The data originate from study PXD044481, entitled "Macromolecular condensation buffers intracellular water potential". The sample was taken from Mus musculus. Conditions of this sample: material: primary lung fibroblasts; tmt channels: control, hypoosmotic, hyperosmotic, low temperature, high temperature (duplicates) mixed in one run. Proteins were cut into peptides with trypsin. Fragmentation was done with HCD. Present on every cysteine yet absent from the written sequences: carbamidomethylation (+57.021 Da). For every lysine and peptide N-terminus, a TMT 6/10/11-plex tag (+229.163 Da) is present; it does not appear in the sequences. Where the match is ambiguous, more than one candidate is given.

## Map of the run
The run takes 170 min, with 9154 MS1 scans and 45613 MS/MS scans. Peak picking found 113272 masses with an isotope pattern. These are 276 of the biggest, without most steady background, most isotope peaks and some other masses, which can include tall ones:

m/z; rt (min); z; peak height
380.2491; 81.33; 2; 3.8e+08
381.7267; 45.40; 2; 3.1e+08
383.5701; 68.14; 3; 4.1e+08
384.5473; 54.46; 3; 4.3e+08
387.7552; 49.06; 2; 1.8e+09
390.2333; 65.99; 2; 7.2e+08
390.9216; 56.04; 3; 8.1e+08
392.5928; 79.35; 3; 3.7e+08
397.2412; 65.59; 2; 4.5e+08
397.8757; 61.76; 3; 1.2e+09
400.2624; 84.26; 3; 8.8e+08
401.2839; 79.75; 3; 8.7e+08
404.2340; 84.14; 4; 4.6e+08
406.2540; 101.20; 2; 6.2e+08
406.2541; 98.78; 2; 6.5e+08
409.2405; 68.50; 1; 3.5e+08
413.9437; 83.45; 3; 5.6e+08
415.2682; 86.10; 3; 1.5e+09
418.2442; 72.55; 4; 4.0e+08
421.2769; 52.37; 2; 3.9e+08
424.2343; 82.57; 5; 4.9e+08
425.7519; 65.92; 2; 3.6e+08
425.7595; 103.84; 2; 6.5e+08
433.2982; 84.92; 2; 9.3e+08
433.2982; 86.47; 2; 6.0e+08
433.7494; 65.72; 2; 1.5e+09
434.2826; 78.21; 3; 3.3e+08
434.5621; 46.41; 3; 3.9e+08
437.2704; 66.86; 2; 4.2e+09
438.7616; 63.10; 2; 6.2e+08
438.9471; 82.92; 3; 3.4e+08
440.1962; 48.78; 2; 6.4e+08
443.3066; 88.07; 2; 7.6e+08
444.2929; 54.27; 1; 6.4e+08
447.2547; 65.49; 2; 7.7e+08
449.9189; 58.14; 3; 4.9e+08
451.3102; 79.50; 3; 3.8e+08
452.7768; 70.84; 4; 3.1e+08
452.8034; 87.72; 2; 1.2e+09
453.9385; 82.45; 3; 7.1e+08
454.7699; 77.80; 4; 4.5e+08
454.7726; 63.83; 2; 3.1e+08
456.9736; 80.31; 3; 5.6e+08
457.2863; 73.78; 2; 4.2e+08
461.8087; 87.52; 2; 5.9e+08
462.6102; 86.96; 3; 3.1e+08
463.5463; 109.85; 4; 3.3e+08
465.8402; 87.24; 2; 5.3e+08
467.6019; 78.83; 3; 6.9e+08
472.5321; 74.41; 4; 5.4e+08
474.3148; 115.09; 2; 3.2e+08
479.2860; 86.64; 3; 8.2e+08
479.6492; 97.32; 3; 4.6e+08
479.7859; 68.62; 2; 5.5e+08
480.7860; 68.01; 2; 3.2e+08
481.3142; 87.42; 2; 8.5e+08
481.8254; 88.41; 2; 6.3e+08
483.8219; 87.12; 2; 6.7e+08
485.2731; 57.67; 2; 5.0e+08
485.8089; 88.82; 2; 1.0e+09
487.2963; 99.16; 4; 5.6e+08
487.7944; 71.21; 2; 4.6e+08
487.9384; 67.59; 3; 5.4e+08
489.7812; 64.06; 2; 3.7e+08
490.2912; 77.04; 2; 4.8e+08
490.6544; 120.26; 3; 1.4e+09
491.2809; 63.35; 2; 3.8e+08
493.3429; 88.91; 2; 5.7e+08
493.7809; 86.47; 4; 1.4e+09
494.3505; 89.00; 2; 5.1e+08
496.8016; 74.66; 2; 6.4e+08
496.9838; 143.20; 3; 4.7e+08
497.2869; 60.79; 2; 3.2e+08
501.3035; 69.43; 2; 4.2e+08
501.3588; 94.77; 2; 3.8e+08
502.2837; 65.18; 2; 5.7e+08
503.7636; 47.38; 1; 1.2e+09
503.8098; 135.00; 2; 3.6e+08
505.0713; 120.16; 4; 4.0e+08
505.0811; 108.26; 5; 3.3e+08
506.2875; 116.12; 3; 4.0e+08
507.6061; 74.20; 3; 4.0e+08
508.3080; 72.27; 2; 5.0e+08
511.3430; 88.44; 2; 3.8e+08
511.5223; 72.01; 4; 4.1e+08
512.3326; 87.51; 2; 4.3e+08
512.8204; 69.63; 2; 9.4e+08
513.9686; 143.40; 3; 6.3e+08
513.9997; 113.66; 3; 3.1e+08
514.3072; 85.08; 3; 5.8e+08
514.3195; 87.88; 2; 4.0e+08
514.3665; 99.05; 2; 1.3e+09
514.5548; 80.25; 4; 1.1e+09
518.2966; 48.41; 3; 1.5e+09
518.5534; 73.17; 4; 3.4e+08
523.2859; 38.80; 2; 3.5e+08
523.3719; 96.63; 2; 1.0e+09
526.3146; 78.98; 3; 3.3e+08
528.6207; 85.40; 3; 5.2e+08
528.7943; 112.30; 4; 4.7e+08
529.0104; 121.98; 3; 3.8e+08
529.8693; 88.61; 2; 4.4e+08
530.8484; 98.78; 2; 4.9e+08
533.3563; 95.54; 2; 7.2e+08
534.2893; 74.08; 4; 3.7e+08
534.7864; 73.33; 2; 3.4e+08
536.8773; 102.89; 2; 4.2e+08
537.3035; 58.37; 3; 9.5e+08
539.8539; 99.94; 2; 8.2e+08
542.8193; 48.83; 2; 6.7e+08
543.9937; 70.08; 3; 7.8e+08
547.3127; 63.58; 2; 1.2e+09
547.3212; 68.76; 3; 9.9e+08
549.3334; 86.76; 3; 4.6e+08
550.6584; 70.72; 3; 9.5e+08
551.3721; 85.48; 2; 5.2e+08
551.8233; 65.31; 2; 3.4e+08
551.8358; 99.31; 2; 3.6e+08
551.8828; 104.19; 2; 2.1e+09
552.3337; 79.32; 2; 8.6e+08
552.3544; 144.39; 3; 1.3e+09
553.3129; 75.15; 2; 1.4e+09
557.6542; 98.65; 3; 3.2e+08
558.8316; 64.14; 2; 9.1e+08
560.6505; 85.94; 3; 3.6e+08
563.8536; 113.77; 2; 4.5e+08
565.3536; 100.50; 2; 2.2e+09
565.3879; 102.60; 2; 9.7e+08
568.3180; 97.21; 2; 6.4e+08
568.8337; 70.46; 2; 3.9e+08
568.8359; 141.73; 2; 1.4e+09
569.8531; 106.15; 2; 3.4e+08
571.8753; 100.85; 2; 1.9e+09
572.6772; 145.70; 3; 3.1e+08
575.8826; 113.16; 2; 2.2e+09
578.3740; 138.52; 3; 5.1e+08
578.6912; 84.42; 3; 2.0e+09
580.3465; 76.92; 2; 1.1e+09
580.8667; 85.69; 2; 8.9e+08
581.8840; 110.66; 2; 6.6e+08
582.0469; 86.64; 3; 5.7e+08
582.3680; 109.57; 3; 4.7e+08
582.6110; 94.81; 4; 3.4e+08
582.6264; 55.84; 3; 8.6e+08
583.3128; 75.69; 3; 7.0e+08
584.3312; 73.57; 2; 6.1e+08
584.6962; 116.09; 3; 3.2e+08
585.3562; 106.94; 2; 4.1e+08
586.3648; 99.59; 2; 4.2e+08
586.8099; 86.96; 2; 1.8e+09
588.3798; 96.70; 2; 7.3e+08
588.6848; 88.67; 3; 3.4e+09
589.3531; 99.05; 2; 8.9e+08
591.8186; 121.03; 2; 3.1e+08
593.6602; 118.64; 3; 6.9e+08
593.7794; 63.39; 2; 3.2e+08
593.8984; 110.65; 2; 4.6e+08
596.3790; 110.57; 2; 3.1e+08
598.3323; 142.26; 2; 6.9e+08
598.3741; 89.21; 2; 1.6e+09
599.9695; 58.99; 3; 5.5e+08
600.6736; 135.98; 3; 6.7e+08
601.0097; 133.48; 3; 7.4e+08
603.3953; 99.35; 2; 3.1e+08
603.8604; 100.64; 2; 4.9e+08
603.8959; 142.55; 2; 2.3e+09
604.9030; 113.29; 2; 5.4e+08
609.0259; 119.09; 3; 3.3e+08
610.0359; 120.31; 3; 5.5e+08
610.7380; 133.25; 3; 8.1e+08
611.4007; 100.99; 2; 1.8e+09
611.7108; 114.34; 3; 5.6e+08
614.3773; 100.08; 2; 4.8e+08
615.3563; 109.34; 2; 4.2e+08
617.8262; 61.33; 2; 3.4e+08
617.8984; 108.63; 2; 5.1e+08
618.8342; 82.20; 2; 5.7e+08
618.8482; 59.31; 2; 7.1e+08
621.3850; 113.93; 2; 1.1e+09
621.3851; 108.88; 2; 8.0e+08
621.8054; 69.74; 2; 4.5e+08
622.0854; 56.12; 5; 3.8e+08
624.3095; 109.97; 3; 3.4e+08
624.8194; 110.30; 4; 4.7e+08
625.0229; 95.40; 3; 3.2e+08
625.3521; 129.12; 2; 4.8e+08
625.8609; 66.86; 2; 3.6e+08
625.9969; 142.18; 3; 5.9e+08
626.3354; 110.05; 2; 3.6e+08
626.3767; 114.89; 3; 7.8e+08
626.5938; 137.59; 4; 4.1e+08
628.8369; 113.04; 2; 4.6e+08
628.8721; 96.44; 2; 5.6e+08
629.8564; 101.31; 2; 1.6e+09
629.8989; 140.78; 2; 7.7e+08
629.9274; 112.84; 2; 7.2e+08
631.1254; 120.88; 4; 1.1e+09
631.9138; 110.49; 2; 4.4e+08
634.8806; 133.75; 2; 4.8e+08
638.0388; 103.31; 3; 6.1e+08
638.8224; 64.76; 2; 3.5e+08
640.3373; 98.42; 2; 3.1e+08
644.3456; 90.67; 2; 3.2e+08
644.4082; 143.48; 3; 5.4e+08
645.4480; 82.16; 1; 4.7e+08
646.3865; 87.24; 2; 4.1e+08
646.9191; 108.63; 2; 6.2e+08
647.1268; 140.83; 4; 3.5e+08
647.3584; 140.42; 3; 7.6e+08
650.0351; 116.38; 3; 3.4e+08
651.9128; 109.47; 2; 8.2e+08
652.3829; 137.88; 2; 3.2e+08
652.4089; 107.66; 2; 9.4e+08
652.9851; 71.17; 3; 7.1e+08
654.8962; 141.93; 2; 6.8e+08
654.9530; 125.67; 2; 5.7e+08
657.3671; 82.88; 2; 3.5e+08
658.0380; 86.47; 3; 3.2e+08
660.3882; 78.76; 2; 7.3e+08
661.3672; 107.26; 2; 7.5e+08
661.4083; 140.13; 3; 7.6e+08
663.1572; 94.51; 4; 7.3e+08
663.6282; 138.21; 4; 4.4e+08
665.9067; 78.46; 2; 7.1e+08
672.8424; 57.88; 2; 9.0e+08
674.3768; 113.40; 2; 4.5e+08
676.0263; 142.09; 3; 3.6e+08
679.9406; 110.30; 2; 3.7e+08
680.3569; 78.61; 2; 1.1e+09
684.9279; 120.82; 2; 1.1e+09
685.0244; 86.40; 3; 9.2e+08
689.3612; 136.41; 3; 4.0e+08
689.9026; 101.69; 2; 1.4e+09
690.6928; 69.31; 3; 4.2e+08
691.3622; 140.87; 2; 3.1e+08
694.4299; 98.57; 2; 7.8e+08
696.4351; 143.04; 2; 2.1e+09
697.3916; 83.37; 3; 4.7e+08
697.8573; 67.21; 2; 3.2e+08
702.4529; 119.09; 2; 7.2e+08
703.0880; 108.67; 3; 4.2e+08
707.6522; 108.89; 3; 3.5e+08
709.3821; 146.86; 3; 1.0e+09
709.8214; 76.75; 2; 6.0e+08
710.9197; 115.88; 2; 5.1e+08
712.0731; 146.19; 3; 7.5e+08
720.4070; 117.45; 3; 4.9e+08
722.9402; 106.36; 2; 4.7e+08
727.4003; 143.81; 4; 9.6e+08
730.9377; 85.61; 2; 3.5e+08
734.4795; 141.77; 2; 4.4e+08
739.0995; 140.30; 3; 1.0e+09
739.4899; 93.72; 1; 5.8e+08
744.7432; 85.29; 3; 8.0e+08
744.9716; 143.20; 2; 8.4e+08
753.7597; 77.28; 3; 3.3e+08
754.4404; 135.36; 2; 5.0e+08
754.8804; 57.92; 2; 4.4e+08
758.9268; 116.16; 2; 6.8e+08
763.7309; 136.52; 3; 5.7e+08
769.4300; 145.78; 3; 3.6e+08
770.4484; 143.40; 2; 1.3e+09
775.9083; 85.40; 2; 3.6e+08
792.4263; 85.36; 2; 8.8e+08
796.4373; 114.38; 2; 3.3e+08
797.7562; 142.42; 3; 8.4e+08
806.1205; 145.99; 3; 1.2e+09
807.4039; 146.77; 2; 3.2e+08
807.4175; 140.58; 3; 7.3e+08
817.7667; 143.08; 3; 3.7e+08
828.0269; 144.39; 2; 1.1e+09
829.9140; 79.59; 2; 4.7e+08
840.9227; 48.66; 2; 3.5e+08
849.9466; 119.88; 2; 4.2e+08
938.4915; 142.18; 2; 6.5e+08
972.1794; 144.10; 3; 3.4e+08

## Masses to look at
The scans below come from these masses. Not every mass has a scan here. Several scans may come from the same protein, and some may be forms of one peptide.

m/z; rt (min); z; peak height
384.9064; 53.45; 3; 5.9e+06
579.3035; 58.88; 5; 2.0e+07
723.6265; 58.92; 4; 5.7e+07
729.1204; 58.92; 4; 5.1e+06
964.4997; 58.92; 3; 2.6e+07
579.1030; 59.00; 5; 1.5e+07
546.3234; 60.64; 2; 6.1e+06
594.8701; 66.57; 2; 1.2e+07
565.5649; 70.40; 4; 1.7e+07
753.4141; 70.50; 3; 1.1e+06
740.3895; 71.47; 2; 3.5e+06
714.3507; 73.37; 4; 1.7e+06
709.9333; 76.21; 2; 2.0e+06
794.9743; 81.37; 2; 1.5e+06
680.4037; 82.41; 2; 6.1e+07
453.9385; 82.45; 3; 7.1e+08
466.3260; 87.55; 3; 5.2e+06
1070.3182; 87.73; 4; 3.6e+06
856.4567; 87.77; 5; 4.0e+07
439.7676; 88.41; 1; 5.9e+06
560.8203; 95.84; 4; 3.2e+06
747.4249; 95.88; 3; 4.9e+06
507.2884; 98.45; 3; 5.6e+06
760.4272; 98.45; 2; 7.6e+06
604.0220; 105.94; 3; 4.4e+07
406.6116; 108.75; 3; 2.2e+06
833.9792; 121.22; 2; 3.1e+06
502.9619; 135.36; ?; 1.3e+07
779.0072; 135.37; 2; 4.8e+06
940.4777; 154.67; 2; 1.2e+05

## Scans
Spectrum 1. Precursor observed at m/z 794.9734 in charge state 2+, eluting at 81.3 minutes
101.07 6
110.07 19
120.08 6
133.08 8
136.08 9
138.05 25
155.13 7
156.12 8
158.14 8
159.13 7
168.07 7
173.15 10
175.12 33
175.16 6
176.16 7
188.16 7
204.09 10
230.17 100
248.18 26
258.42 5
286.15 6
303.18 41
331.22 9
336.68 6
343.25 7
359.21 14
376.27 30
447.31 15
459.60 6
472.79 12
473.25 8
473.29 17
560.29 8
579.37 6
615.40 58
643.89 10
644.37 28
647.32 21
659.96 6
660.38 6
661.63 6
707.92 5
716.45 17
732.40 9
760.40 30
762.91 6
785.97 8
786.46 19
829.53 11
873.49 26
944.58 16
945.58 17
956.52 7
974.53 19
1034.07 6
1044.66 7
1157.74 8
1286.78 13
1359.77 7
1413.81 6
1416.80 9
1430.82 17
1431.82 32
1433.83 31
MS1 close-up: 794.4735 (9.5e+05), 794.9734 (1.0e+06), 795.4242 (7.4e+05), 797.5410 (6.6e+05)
First choice: ENSSLLTPAAK
Estimated probability: 0.90
Alternative assignments: -
Marked peaks: 376.27 is y_1, 447.31 is y_2, 615.40 is y_4, 716.45 is y_5, 829.53 is y_6, 359.21 is b_1, 473.25 is b_2, 560.29 is b_3, 647.32 is b_4, 760.40 is b_5, 873.49 is b_6, 974.53 is b_7, 956.52 is b_7-H2O, 331.22 is a_1, 732.40 is a_5, 785.97 is precursor-H2O++, 786.46 is precursor-NH3++, 230.17 is tag ion

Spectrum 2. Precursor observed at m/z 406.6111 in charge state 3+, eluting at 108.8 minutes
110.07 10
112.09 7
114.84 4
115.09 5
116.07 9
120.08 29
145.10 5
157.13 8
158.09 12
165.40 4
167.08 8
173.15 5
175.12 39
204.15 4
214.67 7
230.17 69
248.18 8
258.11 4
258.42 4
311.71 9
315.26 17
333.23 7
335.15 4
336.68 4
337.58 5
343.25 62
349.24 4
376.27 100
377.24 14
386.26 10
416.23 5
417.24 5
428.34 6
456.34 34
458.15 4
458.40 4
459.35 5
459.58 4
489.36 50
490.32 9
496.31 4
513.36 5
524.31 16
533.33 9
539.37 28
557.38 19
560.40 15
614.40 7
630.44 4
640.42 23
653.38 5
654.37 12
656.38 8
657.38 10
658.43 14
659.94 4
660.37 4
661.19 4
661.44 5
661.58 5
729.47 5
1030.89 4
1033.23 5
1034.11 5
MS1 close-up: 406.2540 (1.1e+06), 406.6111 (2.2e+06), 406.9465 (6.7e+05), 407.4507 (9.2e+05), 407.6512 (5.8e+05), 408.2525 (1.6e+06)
First choice: LITTALK
Estimated probability: 0.80
Alternative assignments: ILTTALK, probability 0.20
Marked peaks for the first candidate: 376.27 is y_1, 489.36 is y_2, 560.40 is y_3, 661.44 is y_4, 343.25 is b_1, 456.34 is b_2, 557.38 is b_3, 658.43 is b_4, 729.47 is b_5, 539.37 is b_3-H2O, 640.42 is b_4-H2O, 315.26 is a_1, 428.34 is a_2, 630.44 is a_4, 230.17 is tag ion

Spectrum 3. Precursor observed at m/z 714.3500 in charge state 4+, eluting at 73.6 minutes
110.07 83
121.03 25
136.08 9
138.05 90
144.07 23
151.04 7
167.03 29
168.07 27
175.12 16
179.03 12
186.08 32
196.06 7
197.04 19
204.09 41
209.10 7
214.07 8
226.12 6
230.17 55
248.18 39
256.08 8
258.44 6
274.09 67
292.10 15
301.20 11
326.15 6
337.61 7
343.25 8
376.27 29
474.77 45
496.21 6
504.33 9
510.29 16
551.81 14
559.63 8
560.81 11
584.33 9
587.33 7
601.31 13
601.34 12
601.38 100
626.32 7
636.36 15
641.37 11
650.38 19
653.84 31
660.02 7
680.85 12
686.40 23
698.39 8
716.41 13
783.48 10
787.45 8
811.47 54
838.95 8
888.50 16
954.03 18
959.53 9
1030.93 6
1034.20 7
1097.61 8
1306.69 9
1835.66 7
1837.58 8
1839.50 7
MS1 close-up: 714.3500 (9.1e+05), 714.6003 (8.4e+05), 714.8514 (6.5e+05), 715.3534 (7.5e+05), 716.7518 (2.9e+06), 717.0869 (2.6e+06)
First choice: IEEPIHAT[Glycan:O-HexNAc1Hex1NeuAc2]ADPQK
Estimated probability: 0.90
Alternative assignments: -
Marked peaks: 376.27 is y_1, 504.33 is y_2, 601.38 is y_3, 301.20 is y_3++, 716.41 is y_4, 787.45 is y_5, 888.50 is y_6, 959.53 is y_7, 343.25 is b_1, 601.34 is b_3, 698.39 is b_4, 811.47 is b_5, 474.77 is b_6++, 510.29 is b_7++, 560.81 is b_8++, 1306.69 is b_10, 653.84 is b_10++, 551.81 is b_8-H2O++, 587.33 is b_9-H2O++, 783.48 is a_5, 138.05 is HexNAc fragment, 144.07 is HexNAc fragment, 168.07 is HexNAc-2H2O, 186.08 is HexNAc-H2O, 204.09 is HexNAc, 274.09 is NeuAc-H2O, 292.10 is NeuAc, 636.36 is Y0+++, 954.03 is Y0++, 209.10 is int HA, 226.12 is int PQ, 110.07 is immonium H, 230.17 is tag ion

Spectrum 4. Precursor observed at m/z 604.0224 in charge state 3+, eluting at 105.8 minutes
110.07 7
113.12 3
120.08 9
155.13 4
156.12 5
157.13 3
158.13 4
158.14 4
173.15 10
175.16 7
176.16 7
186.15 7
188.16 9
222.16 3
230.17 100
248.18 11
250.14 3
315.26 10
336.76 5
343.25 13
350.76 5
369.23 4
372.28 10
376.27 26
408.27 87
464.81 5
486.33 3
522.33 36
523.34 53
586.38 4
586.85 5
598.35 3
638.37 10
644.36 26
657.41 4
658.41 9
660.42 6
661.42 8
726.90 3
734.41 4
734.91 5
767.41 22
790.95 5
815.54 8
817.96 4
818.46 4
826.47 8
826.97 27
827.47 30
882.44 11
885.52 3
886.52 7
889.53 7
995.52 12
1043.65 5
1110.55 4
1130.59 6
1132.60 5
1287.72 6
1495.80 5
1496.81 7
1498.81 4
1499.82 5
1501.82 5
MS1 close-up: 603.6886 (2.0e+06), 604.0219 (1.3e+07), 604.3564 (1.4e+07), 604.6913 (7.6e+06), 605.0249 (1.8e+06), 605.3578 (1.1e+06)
First choice: LKDIDEDFK
Estimated probability: 0.99
Alternative assignments: -
Marked peaks: 376.27 is y_1, 523.34 is y_2, 638.37 is y_3, 767.41 is y_4, 882.44 is y_5, 995.52 is y_6, 1110.55 is y_7, 734.41 is y_8++, 343.25 is b_1, 350.76 is b_2++, 815.54 is b_3, 408.27 is b_3++, 464.81 is b_4++, 1043.65 is b_5, 522.33 is b_5++, 586.85 is b_6++, 1287.72 is b_7, 644.36 is b_7++, 315.26 is a_1, 586.38 is int KDI, 120.08 is immonium F, 230.17 is tag ion, 734.91 is y_8++ isotope

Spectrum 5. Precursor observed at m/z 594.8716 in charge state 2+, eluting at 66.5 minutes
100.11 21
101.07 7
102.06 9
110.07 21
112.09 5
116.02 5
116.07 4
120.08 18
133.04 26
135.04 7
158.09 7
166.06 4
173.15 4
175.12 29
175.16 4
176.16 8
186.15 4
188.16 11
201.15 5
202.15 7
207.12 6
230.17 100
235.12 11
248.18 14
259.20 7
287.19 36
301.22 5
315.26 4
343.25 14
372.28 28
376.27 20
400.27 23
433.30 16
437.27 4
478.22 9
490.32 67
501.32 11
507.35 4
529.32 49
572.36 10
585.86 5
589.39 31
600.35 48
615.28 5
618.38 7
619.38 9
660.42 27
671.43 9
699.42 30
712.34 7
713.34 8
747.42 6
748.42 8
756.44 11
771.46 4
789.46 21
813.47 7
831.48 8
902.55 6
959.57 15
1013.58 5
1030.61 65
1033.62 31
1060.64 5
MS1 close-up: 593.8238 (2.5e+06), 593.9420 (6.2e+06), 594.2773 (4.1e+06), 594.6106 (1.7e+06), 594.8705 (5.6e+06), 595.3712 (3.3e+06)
First choice: GIEAVGGK
Estimated probability: 0.99
Alternative assignments: -
Marked peaks: 376.27 is y_1, 433.30 is y_2, 490.32 is y_3, 589.39 is y_4, 660.42 is y_5, 789.46 is y_6, 902.55 is y_7, 287.19 is b_1, 400.27 is b_2, 529.32 is b_3, 600.35 is b_4, 699.42 is b_5, 756.44 is b_6, 813.47 is b_7, 572.36 is y_4-NH3, 771.46 is y_6-H2O, 259.20 is a_1, 372.28 is a_2, 501.32 is a_3, 671.43 is a_5, 585.86 is precursor-H2O++, 102.06 is immonium E, 230.17 is tag ion
Looks chimeric with: LFQECCPHSTDR, 3+, precursor 593.61. Ions: 175.12 is y_1, 478.22 is y_4, 615.28 is y_5, 618.38 is b_3, 712.34 is y_6, 747.42 is b_4

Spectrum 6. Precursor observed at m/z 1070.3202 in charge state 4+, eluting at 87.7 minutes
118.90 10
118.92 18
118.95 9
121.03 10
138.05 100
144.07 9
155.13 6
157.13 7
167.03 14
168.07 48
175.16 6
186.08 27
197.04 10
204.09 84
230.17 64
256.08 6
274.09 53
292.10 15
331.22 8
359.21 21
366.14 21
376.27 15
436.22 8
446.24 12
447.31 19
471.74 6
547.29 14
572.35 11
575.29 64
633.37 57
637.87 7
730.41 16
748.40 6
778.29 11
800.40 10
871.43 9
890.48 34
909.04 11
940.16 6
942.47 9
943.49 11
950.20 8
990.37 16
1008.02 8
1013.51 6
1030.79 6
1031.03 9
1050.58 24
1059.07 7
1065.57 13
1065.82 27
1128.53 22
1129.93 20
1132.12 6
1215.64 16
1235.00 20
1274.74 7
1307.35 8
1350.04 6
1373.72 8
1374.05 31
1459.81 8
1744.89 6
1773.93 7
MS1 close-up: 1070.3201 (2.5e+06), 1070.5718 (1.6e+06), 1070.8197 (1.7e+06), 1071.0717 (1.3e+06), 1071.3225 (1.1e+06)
First choice: ESEPQAAADATEVKESTEEKPKDAADGEAK via the M+1 peak
Estimated probability: 0.99
Alternative assignments: -
Marked peaks: 376.27 is y_1, 447.31 is y_2, 633.37 is y_4, 748.40 is y_5, 890.48 is y_7, 1459.81 is y_10, 730.41 is y_10++, 909.04 is y_11++, 1132.12 is y_15++, 950.20 is y_18+++, 1050.58 is y_21+++, 1235.00 is y_27+++, 359.21 is b_1, 446.24 is b_2, 575.29 is b_3, 800.40 is b_5, 871.43 is b_6, 942.47 is b_7, 1013.51 is b_8, 1128.53 is b_9, 943.49 is b_14++, 1008.02 is b_15++, 940.16 is b_20+++, 1129.93 is b_23+++, 1215.64 is b_26+++, 331.22 is a_1, 547.29 is a_3, 1065.57 is precursor-H2O++++, 1065.82 is precursor-NH3++++, 230.17 is tag ion

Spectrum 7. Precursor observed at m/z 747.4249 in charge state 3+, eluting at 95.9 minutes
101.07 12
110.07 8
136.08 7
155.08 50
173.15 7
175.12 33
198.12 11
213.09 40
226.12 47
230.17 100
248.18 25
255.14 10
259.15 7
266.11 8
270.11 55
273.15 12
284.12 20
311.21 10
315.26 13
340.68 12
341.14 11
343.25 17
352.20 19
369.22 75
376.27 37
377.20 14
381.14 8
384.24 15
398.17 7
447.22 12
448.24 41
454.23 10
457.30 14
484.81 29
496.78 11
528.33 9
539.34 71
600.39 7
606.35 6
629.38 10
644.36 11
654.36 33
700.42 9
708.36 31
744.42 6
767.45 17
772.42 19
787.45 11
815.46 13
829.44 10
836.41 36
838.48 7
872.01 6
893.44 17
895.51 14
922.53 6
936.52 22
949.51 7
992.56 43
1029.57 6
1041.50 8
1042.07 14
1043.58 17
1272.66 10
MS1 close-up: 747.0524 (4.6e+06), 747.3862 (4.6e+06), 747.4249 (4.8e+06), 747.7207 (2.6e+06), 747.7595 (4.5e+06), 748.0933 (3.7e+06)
First choice: LNATASLEQDKIEPPR
Estimated probability: 0.99
Alternative assignments: -
Marked peaks: 175.12 is y_1, 369.22 is y_3, 484.81 is y_6++, 606.35 is y_8++, 949.51 is y_15++, 343.25 is b_1, 457.30 is b_2, 528.33 is b_3, 629.38 is b_4, 700.42 is b_5, 787.45 is b_6, 1029.57 is b_8, 1272.66 is b_10, 815.46 is b_11++, 872.01 is b_12++, 936.52 is b_13++, 255.14 is y_2-NH3, 352.20 is y_3-NH3, 315.26 is a_1, 600.39 is int KIE, 101.07 is immonium Q, 230.17 is tag ion
Looks chimeric with: M[Oxidation]APYQGPDAAPGALDYK, 3+, precursor 747.05. Ions: 376.27 is y_1, 448.24 is b_2, 539.34 is y_2, 654.36 is y_3, 708.36 is b_4, 767.45 is y_4, 836.41 is b_5, 838.48 is y_5, 893.44 is b_6, 895.51 is y_6, 992.56 is y_7

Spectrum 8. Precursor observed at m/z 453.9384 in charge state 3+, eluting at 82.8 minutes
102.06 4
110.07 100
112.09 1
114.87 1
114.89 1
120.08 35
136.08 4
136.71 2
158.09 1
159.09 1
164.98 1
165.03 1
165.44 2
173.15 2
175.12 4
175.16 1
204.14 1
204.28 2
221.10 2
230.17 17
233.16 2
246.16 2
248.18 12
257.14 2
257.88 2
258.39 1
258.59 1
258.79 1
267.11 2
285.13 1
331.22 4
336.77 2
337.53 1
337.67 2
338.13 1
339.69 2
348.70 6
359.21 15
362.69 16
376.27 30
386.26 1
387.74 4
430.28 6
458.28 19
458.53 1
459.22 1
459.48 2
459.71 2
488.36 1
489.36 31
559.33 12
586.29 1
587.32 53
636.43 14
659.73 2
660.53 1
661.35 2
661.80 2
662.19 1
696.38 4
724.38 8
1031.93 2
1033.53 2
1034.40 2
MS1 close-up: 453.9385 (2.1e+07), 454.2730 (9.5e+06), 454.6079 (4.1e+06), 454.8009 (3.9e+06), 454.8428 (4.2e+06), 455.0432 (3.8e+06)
First choice: EVEHFLK
Estimated probability: 0.99
Alternative assignments: -
Marked peaks: 376.27 is y_1, 489.36 is y_2, 636.43 is y_3, 359.21 is b_1, 458.28 is b_2, 587.32 is b_3, 724.38 is b_4, 362.69 is b_4++, 331.22 is a_1, 430.28 is a_2, 559.33 is a_3, 696.38 is a_4, 257.14 is int HF-CO, 267.11 is int EH, 285.13 is int HF, 102.06 is immonium E, 110.07 is immonium H, 120.08 is immonium F, 230.17 is tag ion

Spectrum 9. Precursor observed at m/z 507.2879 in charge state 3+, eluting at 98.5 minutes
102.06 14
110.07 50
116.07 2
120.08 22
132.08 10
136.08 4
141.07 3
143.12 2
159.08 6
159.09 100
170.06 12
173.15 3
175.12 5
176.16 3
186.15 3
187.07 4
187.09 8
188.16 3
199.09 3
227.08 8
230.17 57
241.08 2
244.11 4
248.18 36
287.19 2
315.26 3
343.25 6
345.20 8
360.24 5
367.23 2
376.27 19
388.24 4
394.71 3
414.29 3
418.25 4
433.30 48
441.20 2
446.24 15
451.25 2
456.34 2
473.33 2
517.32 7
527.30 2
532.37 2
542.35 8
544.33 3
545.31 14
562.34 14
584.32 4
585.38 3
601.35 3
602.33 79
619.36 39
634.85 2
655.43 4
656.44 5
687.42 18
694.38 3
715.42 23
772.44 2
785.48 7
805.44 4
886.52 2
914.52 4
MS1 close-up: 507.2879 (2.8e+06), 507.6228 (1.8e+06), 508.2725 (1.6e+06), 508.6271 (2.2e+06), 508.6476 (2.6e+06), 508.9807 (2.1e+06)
First choice: DTVGIWGEGK
Estimated probability: 0.99
Alternative assignments: -
Marked peaks: 376.27 is y_1, 433.30 is y_2, 562.34 is y_3, 619.36 is y_4, 805.44 is y_5, 345.20 is b_1, 446.24 is b_2, 545.31 is b_3, 602.33 is b_4, 715.42 is b_5, 544.33 is y_3-H2O, 601.35 is y_4-H2O, 394.71 is y_5-NH3++, 451.25 is y_6-NH3++, 527.30 is b_3-H2O, 584.32 is b_4-H2O, 418.25 is a_2, 517.32 is a_3, 687.42 is a_5, 159.08 is int GE-CO, 187.07 is int GE, 244.11 is int WG, 102.06 is immonium E, 159.09 is immonium W, 230.17 is tag ion

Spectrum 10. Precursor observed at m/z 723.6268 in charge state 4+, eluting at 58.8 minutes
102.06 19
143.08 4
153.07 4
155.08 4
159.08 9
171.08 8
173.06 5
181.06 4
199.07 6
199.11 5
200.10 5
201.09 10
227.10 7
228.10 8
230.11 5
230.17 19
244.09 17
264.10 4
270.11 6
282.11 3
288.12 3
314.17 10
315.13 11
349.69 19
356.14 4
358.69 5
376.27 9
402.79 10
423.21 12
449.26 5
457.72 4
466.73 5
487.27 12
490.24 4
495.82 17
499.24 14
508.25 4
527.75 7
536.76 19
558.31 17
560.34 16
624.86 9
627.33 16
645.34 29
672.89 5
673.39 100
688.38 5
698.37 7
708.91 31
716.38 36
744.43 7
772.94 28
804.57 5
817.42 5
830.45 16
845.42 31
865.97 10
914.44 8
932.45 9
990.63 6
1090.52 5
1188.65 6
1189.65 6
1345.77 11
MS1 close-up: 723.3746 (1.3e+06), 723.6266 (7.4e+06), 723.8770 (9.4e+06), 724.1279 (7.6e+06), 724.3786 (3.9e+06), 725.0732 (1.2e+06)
First choice: AGEASAESTGAADGAAPEEGEAKK
Estimated probability: 0.99
Alternative assignments: -
Marked peaks: 376.27 is y_1, 804.57 is y_3, 402.79 is y_3++, 990.63 is y_5, 495.82 is y_5++, 560.34 is y_6++, 624.86 is y_7++, 1345.77 is y_8, 673.39 is y_8++, 449.26 is y_8+++, 708.91 is y_9++, 744.43 is y_10++, 772.94 is y_11++, 830.45 is y_12++, 865.97 is y_13++, 487.27 is b_3, 558.31 is b_4, 645.34 is b_5, 716.38 is b_6, 845.42 is b_7, 932.45 is b_8, 1090.52 is b_10, 627.33 is b_5-H2O, 698.37 is b_6-H2O, 914.44 is b_8-H2O, 688.38 is a_6, 817.42 is a_7, 143.08 is int AA, 159.08 is int AS, 173.06 is int DG, 199.11 is int PE-CO, 200.10 is int GAA, 201.09 is int EA, 227.10 is int PE, 230.11 is int ASA, 244.09 is int ADG, 270.11 is int EAS-H2O, 288.12 is int EAS, 315.13 is int GAAD, 356.14 is int PEE, 102.06 is immonium E, 230.17 is tag ion

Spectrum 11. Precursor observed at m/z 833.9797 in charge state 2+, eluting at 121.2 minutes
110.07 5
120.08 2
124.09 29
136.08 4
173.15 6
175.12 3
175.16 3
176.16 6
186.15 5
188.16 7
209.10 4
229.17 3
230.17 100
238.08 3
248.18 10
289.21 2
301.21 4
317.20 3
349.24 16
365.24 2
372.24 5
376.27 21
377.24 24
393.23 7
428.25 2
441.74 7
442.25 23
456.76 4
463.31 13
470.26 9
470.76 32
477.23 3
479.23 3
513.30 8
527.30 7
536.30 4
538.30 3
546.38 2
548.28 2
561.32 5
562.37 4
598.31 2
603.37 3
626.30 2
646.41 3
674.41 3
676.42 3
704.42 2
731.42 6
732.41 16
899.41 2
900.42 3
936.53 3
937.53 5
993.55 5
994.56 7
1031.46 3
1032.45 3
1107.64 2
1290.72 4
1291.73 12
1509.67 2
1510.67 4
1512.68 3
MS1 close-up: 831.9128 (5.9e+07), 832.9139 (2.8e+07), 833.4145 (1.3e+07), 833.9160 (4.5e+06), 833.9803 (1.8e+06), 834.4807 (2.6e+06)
First choice: FPSLGPYNVSK
Estimated probability: 0.99
Alternative assignments: -
Marked peaks: 376.27 is y_1, 463.31 is y_2, 562.37 is y_3, 676.42 is y_4, 936.53 is y_6, 993.55 is y_7, 1290.72 is y_10, 377.24 is b_1, 561.32 is b_3, 674.41 is b_4, 349.24 is a_1, 646.41 is a_4, 120.08 is immonium F, 136.08 is immonium Y, 230.17 is tag ion

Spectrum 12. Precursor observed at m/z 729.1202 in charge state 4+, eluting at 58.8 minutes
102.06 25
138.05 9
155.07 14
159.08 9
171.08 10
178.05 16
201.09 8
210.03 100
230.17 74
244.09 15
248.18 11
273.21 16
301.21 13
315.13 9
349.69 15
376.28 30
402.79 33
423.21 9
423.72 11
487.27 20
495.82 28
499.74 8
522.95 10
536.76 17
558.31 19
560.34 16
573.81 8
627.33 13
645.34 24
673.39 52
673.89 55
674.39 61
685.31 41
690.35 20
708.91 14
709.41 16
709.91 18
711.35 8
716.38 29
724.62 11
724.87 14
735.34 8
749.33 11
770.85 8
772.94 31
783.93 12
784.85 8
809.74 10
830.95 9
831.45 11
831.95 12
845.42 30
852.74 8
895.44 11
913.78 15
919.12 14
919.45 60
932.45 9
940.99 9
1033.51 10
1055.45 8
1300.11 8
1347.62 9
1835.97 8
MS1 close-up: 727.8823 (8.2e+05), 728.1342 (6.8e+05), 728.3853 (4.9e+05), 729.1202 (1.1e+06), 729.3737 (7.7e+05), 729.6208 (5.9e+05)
First choice: unknown

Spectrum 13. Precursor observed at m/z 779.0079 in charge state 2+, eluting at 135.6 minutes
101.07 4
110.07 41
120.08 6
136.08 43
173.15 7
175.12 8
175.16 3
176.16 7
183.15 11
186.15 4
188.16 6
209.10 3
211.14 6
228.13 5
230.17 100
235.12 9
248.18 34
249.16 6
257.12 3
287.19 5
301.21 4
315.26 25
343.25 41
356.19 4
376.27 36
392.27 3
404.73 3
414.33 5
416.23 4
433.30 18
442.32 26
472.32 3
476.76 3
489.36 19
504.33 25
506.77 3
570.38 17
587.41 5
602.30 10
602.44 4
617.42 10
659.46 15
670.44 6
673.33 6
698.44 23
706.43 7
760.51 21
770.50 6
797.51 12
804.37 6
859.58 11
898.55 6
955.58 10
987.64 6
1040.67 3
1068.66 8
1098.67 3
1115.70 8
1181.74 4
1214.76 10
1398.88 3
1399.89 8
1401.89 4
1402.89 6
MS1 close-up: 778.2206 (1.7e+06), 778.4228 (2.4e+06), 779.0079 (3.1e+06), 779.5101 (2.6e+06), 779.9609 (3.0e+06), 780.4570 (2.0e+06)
First choice: IVQQVTGILK
Estimated probability: 0.99
Alternative assignments: -
Marked peaks: 376.27 is y_1, 489.36 is y_2, 602.44 is y_3, 659.46 is y_4, 760.51 is y_5, 859.58 is y_6, 987.64 is y_7, 1115.70 is y_8, 1214.76 is y_9, 343.25 is b_1, 442.32 is b_2, 570.38 is b_3, 698.44 is b_4, 797.51 is b_5, 898.55 is b_6, 955.58 is b_7, 1068.66 is b_8, 1181.74 is b_9, 1098.67 is y_8-NH3, 315.26 is a_1, 414.33 is a_2, 670.44 is a_4, 1040.67 is a_8, 770.50 is precursor-NH3++, 228.13 is int VQ, 257.12 is int QQ, 356.19 is int VQQ, 101.07 is immonium Q, 230.17 is tag ion

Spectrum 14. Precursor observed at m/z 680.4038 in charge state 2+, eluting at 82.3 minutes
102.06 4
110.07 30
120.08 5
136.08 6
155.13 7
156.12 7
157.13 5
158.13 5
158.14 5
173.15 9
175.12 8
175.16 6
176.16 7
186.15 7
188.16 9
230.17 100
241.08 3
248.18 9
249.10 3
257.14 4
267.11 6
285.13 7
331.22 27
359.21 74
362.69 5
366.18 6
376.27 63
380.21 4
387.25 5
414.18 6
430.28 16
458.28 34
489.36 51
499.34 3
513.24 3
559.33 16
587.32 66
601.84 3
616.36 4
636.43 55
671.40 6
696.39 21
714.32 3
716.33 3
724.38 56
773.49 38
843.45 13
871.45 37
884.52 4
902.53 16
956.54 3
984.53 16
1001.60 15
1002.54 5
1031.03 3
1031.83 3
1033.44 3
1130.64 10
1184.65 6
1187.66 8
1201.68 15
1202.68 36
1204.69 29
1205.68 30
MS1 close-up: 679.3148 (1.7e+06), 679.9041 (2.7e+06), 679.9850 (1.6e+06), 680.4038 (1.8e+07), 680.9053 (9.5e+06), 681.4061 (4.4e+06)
Same neutral mass as scan 8, at another charge. Recurring here: scan 8's b_1, b_2, b_3, b_4, b_4++, y_1, y_2 and y_3.
First choice: EVEHFLK
Estimated probability: 0.99
Alternative assignments: -
Marked peaks: 376.27 is y_1, 489.36 is y_2, 636.43 is y_3, 773.49 is y_4, 387.25 is y_4++, 902.53 is y_5, 1001.60 is y_6, 359.21 is b_1, 458.28 is b_2, 587.32 is b_3, 724.38 is b_4, 362.69 is b_4++, 871.45 is b_5, 984.53 is b_6, 884.52 is y_5-H2O, 331.22 is a_1, 430.28 is a_2, 559.33 is a_3, 696.39 is a_4, 843.45 is a_5, 956.54 is a_6, 671.40 is precursor-H2O++, 249.10 is int EH-H2O, 257.14 is int HF-CO, 267.11 is int EH, 285.13 is int HF, 366.18 is int VEH, 414.18 is int EHF, 513.24 is int VEHF, 102.06 is immonium E, 110.07 is immonium H, 120.08 is immonium F, 230.17 is tag ion

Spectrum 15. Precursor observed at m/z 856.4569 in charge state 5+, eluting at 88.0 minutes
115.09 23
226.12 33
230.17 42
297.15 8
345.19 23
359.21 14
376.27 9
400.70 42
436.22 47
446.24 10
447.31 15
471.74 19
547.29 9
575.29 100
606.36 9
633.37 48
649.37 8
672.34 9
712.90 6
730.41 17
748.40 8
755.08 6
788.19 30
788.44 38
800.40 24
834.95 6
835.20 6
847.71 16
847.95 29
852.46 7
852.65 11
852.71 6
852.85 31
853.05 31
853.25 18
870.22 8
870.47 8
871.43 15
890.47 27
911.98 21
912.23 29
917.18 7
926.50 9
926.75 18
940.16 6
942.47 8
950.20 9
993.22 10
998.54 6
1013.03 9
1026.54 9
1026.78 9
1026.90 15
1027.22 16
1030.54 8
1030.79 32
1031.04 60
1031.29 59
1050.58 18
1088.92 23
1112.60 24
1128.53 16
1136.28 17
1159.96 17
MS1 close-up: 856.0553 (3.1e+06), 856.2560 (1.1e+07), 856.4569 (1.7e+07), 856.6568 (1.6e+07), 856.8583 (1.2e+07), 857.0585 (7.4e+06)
First choice: ESEPQAAADATEVKESTEEKPKDAADGEAK via the M+1 peak
Estimated probability: 0.99
Alternative assignments: -
Marked peaks: 376.27 is y_1, 447.31 is y_2, 633.37 is y_4, 748.40 is y_5, 890.47 is y_7, 730.41 is y_10++, 606.36 is y_11+++, 649.37 is y_12+++, 755.08 is y_15+++, 917.18 is y_17+++, 950.20 is y_18+++, 993.22 is y_19+++, 1026.90 is y_20+++, 1050.58 is y_21+++, 1088.92 is y_22+++, 1112.60 is y_23+++, 1136.28 is y_24+++, 1159.96 is y_25+++, 359.21 is b_1, 446.24 is b_2, 575.29 is b_3, 672.34 is b_4, 800.40 is b_5, 871.43 is b_6, 942.47 is b_7, 1128.53 is b_9, 940.16 is b_20+++, 547.29 is a_3, 852.65 is precursor-H2O^5, 852.85 is precursor-NH3^5, 226.12 is int PQ, 297.15 is int PQA, 230.17 is tag ion, 853.05 is precursor-NH3^5 isotope, 853.25 is precursor-NH3^5 2nd isotope

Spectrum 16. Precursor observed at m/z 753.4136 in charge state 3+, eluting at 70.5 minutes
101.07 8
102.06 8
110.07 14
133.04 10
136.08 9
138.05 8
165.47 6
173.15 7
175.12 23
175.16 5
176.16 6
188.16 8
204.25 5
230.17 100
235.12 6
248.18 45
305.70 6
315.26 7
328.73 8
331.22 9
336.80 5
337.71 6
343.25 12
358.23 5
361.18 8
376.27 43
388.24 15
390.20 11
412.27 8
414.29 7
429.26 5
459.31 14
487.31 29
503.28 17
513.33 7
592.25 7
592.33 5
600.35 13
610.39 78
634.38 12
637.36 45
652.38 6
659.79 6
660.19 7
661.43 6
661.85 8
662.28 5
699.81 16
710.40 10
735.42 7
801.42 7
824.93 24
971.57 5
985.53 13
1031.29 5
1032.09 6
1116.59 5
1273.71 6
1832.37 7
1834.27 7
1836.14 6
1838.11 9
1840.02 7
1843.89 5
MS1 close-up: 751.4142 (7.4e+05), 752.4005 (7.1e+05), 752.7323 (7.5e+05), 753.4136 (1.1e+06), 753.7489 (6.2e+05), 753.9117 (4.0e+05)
First choice: LAADNSKDPYDPHK
Estimated probability: 0.99
Alternative assignments: -
Marked peaks: 376.27 is y_1, 513.33 is y_2, 610.39 is y_3, 305.70 is y_3++, 985.53 is y_6, 343.25 is b_1, 414.29 is b_2, 600.35 is b_4, 1273.71 is b_8, 637.36 is b_8++, 824.93 is b_11++, 315.26 is a_1, 110.07 is immonium H, 136.08 is immonium Y, 230.17 is tag ion

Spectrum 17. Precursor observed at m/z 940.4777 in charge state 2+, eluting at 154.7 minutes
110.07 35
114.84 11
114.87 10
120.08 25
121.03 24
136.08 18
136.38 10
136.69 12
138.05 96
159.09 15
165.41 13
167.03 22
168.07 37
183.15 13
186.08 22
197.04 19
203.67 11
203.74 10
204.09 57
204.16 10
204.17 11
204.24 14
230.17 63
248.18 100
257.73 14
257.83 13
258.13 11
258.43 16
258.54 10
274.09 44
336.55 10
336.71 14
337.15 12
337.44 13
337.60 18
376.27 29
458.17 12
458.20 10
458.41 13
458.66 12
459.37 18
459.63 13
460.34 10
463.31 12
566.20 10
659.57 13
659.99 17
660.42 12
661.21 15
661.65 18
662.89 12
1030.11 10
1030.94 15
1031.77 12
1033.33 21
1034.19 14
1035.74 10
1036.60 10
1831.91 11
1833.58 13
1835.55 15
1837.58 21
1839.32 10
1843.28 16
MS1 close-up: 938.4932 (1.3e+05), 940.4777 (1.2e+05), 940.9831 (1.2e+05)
First choice: unassigned

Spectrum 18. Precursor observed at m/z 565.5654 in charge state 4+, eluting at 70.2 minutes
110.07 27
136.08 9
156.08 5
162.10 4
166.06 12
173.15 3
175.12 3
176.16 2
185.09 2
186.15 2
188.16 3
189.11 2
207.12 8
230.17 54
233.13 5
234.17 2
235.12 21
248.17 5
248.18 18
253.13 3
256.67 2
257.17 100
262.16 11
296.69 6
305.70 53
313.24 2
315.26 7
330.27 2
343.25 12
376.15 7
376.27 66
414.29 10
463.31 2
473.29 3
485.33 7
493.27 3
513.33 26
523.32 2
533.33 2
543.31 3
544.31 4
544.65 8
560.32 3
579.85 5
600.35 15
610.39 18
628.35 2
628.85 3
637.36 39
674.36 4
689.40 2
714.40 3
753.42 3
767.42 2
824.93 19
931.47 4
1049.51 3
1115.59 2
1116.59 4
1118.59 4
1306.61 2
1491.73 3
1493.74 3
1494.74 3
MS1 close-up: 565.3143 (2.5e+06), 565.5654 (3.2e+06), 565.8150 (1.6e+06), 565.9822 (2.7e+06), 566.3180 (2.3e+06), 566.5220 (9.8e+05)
First choice: LAADNSKDPYDPHK via the M+1 peak
Estimated probability: 0.99
Alternative assignments: -
Marked peaks: 376.27 is y_1, 513.33 is y_2, 257.17 is y_2++, 610.39 is y_3, 305.70 is y_3++, 493.27 is y_6++, 343.25 is b_1, 414.29 is b_2, 485.33 is b_3, 600.35 is b_4, 714.40 is b_5, 579.85 is b_7++, 637.36 is b_8++, 767.42 is b_10++, 824.93 is b_11++, 628.35 is b_8-H2O++, 628.85 is b_8-NH3++, 315.26 is a_1, 753.42 is precursor+++, 207.12 is int PH-CO, 235.12 is int PH, 376.15 is int DPY, 473.29 is int KD, 560.32 is int SKD, 674.36 is int DNSK, 110.07 is immonium H, 136.08 is immonium Y, 230.17 is tag ion

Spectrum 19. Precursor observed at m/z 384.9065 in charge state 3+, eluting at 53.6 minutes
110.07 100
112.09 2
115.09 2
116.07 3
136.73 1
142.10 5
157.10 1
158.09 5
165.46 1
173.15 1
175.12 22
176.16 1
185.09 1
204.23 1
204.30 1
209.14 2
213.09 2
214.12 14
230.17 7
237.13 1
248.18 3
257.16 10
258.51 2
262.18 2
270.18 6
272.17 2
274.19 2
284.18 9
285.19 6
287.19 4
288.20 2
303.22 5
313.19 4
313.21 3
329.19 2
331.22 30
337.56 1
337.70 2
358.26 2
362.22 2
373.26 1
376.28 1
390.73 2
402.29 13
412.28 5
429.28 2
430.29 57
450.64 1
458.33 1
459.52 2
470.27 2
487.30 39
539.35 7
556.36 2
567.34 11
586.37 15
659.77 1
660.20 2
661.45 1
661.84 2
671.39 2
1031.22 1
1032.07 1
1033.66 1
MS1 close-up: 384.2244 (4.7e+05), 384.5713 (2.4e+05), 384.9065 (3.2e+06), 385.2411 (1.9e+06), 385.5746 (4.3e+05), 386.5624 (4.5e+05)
First choice: TVHVGGVVR
Estimated probability: 0.99
Alternative assignments: -
Marked peaks: 175.12 is y_1, 274.19 is y_2, 373.26 is y_3, 487.30 is y_5, 586.37 is y_6, 331.22 is b_1, 430.29 is b_2, 567.34 is b_3, 284.18 is b_3++, 362.22 is b_5++, 390.73 is b_6++, 158.09 is y_1-NH3, 257.16 is y_2-NH3, 470.27 is y_5-NH3, 412.28 is b_2-H2O, 303.22 is a_1, 402.29 is a_2, 539.35 is a_3, 157.10 is int VG, 209.14 is int VH-CO, 214.12 is int VGG, 237.13 is int VH, 313.19 is int VGGV, 110.07 is immonium H, 112.09 is immonium R-NH3, 230.17 is tag ion

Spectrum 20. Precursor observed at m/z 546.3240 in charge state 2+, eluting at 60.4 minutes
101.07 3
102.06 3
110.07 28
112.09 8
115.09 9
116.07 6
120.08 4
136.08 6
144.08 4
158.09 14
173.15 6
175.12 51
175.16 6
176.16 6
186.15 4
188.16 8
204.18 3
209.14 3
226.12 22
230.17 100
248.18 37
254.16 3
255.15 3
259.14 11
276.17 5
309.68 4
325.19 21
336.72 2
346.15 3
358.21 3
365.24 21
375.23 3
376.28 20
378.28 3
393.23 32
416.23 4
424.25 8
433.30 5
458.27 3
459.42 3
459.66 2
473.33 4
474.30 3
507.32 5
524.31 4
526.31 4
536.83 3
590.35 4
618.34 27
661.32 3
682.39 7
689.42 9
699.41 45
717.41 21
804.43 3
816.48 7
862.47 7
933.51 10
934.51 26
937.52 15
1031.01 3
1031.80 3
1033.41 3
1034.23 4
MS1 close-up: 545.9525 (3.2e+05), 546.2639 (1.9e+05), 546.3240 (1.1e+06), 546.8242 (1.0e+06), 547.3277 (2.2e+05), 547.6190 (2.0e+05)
First choice: YPQVVTR
Estimated probability: 0.99
Alternative assignments: -
Marked peaks: 175.12 is y_1, 276.17 is y_2, 375.23 is y_3, 474.30 is y_4, 699.41 is y_6, 393.23 is b_1, 618.34 is b_3, 717.41 is b_4, 816.48 is b_5, 158.09 is y_1-NH3, 259.14 is y_2-NH3, 358.21 is y_3-NH3, 682.39 is y_6-NH3, 365.24 is a_1, 590.35 is a_3, 689.42 is a_4, 325.19 is int PQV, 424.25 is int PQVV, 101.07 is immonium Q, 112.09 is immonium R-NH3, 136.08 is immonium Y, 230.17 is tag ion

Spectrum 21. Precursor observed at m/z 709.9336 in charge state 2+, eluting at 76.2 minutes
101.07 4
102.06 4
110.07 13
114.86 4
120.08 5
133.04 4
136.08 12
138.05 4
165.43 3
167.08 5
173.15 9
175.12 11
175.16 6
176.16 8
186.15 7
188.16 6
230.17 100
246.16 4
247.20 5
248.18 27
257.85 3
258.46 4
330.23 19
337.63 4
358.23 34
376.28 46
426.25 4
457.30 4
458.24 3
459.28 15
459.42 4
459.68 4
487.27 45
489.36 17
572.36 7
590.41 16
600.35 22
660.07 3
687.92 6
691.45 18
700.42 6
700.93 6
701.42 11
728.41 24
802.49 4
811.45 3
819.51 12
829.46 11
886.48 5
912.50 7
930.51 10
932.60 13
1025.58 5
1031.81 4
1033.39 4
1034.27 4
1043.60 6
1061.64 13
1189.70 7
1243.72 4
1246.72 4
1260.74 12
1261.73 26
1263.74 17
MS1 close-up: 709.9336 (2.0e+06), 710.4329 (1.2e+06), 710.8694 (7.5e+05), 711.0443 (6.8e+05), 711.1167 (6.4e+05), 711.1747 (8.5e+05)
First choice: QELQTTLK
Estimated probability: 0.99
Alternative assignments: -
Marked peaks: 376.28 is y_1, 489.36 is y_2, 590.41 is y_3, 691.45 is y_4, 819.51 is y_5, 932.60 is y_6, 1061.64 is y_7, 358.23 is b_1, 487.27 is b_2, 600.35 is b_3, 728.41 is b_4, 829.46 is b_5, 930.51 is b_6, 1043.60 is b_7, 802.49 is y_5-NH3, 811.45 is b_5-H2O, 912.50 is b_6-H2O, 1025.58 is b_7-H2O, 330.23 is a_1, 459.28 is a_2, 572.36 is a_3, 700.42 is a_4, 700.93 is precursor-H2O++, 701.42 is precursor-NH3++, 101.07 is immonium Q, 102.06 is immonium E, 230.17 is tag ion

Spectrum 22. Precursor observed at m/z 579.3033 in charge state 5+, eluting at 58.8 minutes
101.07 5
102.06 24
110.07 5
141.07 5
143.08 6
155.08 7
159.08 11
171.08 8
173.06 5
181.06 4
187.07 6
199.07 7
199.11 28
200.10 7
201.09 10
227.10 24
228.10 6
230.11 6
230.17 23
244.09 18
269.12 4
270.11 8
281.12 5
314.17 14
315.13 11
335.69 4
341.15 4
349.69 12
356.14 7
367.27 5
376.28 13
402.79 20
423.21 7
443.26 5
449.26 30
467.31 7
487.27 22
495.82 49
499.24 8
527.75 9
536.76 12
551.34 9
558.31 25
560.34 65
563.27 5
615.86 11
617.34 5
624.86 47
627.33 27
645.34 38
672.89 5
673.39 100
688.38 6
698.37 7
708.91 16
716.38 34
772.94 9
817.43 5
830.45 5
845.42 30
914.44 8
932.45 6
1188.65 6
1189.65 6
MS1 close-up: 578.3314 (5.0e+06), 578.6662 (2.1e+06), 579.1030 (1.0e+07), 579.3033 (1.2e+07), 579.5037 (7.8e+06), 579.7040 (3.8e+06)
First choice: AGEASAESTGAADGAAPEEGEAKK via the M+1 peak
Estimated probability: 0.99
Alternative assignments: -
Marked peaks: 376.28 is y_1, 367.27 is y_2++, 402.79 is y_3++, 467.31 is y_4++, 495.82 is y_5++, 560.34 is y_6++, 624.86 is y_7++, 673.39 is y_8++, 449.26 is y_8+++, 708.91 is y_9++, 772.94 is y_11++, 830.45 is y_12++, 487.27 is b_3, 558.31 is b_4, 645.34 is b_5, 716.38 is b_6, 845.42 is b_7, 932.45 is b_8, 551.34 is y_6-H2O++, 615.86 is y_7-H2O++, 627.33 is b_5-H2O, 698.37 is b_6-H2O, 914.44 is b_8-H2O, 617.34 is a_5, 688.38 is a_6, 817.43 is a_7, 141.07 is int AS-H2O, 143.08 is int AA, 159.08 is int AS, 173.06 is int DG, 187.07 is int GE, 199.11 is int PE-CO, 200.10 is int GAA, 201.09 is int EA, 227.10 is int PE, 230.11 is int ASA, 244.09 is int ADG, 315.13 is int GAAD, 356.14 is int PEE, 102.06 is immonium E, 230.17 is tag ion

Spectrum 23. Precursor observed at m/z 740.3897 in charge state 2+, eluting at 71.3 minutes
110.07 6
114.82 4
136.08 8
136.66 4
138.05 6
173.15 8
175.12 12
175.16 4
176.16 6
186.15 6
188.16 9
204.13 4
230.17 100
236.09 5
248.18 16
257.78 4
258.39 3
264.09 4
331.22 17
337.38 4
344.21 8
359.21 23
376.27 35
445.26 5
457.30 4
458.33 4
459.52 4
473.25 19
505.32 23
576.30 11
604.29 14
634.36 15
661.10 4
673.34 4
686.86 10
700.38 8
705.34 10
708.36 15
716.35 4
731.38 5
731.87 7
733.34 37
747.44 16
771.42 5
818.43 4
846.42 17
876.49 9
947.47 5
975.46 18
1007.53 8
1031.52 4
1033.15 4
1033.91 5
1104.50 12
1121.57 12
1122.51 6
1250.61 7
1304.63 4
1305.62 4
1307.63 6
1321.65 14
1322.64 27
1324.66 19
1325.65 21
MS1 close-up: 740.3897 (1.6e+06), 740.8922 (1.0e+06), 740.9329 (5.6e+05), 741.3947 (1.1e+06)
First choice: ENMELEEK
Estimated probability: 0.99
Alternative assignments: -
Marked peaks: 376.27 is y_1, 505.32 is y_2, 634.36 is y_3, 747.44 is y_4, 876.49 is y_5, 1007.53 is y_6, 1121.57 is y_7, 359.21 is b_1, 473.25 is b_2, 604.29 is b_3, 733.34 is b_4, 846.42 is b_5, 975.46 is b_6, 1104.50 is b_7, 331.22 is a_1, 445.26 is a_2, 576.30 is a_3, 705.34 is a_4, 818.43 is a_5, 947.47 is a_6, 731.38 is precursor-H2O++, 731.87 is precursor-NH3++, 230.17 is tag ion

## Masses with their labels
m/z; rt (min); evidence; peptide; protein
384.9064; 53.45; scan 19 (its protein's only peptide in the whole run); TVHVGGVVR; Bop1 (rests on one peptide)
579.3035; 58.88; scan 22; AGEASAESTGAADGAAPEEGEAKK via the M+1 peak; Basp1
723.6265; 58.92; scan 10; AGEASAESTGAADGAAPEEGEAKK; Basp1
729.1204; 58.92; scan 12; no label; -
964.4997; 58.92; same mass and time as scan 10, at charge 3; AGEASAESTGAADGAAPEEGEAKK; Basp1
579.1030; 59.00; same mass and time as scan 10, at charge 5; AGEASAESTGAADGAAPEEGEAKK; Basp1
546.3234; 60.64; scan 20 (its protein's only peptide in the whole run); YPQVVTR; Pnpla6 (or a close relative) (rests on one peptide)
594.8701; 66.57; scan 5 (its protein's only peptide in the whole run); GIEAVGGK; Uqcrc2 (rests on one peptide)
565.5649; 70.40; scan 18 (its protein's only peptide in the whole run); LAADNSKDPYDPHK via the M+1 peak; Irf3 (rests on one peptide)
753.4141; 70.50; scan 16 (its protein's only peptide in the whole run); LAADNSKDPYDPHK; Irf3 (rests on one peptide)
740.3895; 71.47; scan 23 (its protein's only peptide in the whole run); ENMELEEK; Smarca5 (rests on one peptide)
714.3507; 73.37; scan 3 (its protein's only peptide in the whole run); IEEPIHAT[Glycan:O-HexNAc1Hex1NeuAc2]ADPQK; Cx3cl1 (rests on one peptide)
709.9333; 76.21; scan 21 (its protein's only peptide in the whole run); QELQTTLK; Aars2 (rests on one peptide)
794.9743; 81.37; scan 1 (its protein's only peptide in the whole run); ENSSLLTPAAK; Taf11 (rests on one peptide)
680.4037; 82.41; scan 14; EVEHFLK; Slc16a3 (or a close relative)
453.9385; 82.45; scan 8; EVEHFLK; Slc16a3 (or a close relative)
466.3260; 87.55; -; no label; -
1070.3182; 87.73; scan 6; ESEPQAAADATEVKESTEEKPKDAADGEAK via the M+1 peak; Basp1
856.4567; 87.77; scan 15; ESEPQAAADATEVKESTEEKPKDAADGEAK via the M+1 peak; Basp1
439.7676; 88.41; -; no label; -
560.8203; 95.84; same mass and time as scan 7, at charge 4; LNATASLEQDKIEPPR; Wfs1
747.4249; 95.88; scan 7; LNATASLEQDKIEPPR; Wfs1
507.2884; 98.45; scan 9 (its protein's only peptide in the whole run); DTVGIWGEGK; Apbb2 (rests on one peptide)
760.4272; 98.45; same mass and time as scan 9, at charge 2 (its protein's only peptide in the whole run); DTVGIWGEGK; Apbb2 (rests on one peptide)
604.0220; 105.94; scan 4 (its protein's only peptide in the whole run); LKDIDEDFK; Atl2 (rests on one peptide)
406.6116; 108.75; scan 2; LITTALK (I or L uncertain); Dhrs4 (or a close relative)
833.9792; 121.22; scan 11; FPSLGPYNVSK; Dhrs4
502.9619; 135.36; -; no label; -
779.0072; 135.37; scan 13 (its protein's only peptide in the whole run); IVQQVTGILK; Slc30a5 (rests on one peptide)
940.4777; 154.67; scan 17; no label; -

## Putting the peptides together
- Scans 2 and 11: 2 peptides of Dehydrogenase/reductase SDR family member 4 (Dhrs4, Q99LB2). These scans cover residues 100-106 and 177-187 of its 279 residues. 1 of the peptides could also come from a close relative.
- Scans 6, 10, 15 and 22: 2 peptides of Brain acid soluble protein 1 (Basp1, Q91XV3). These scans cover residues 39-68 and 124-147 of its 226 residues.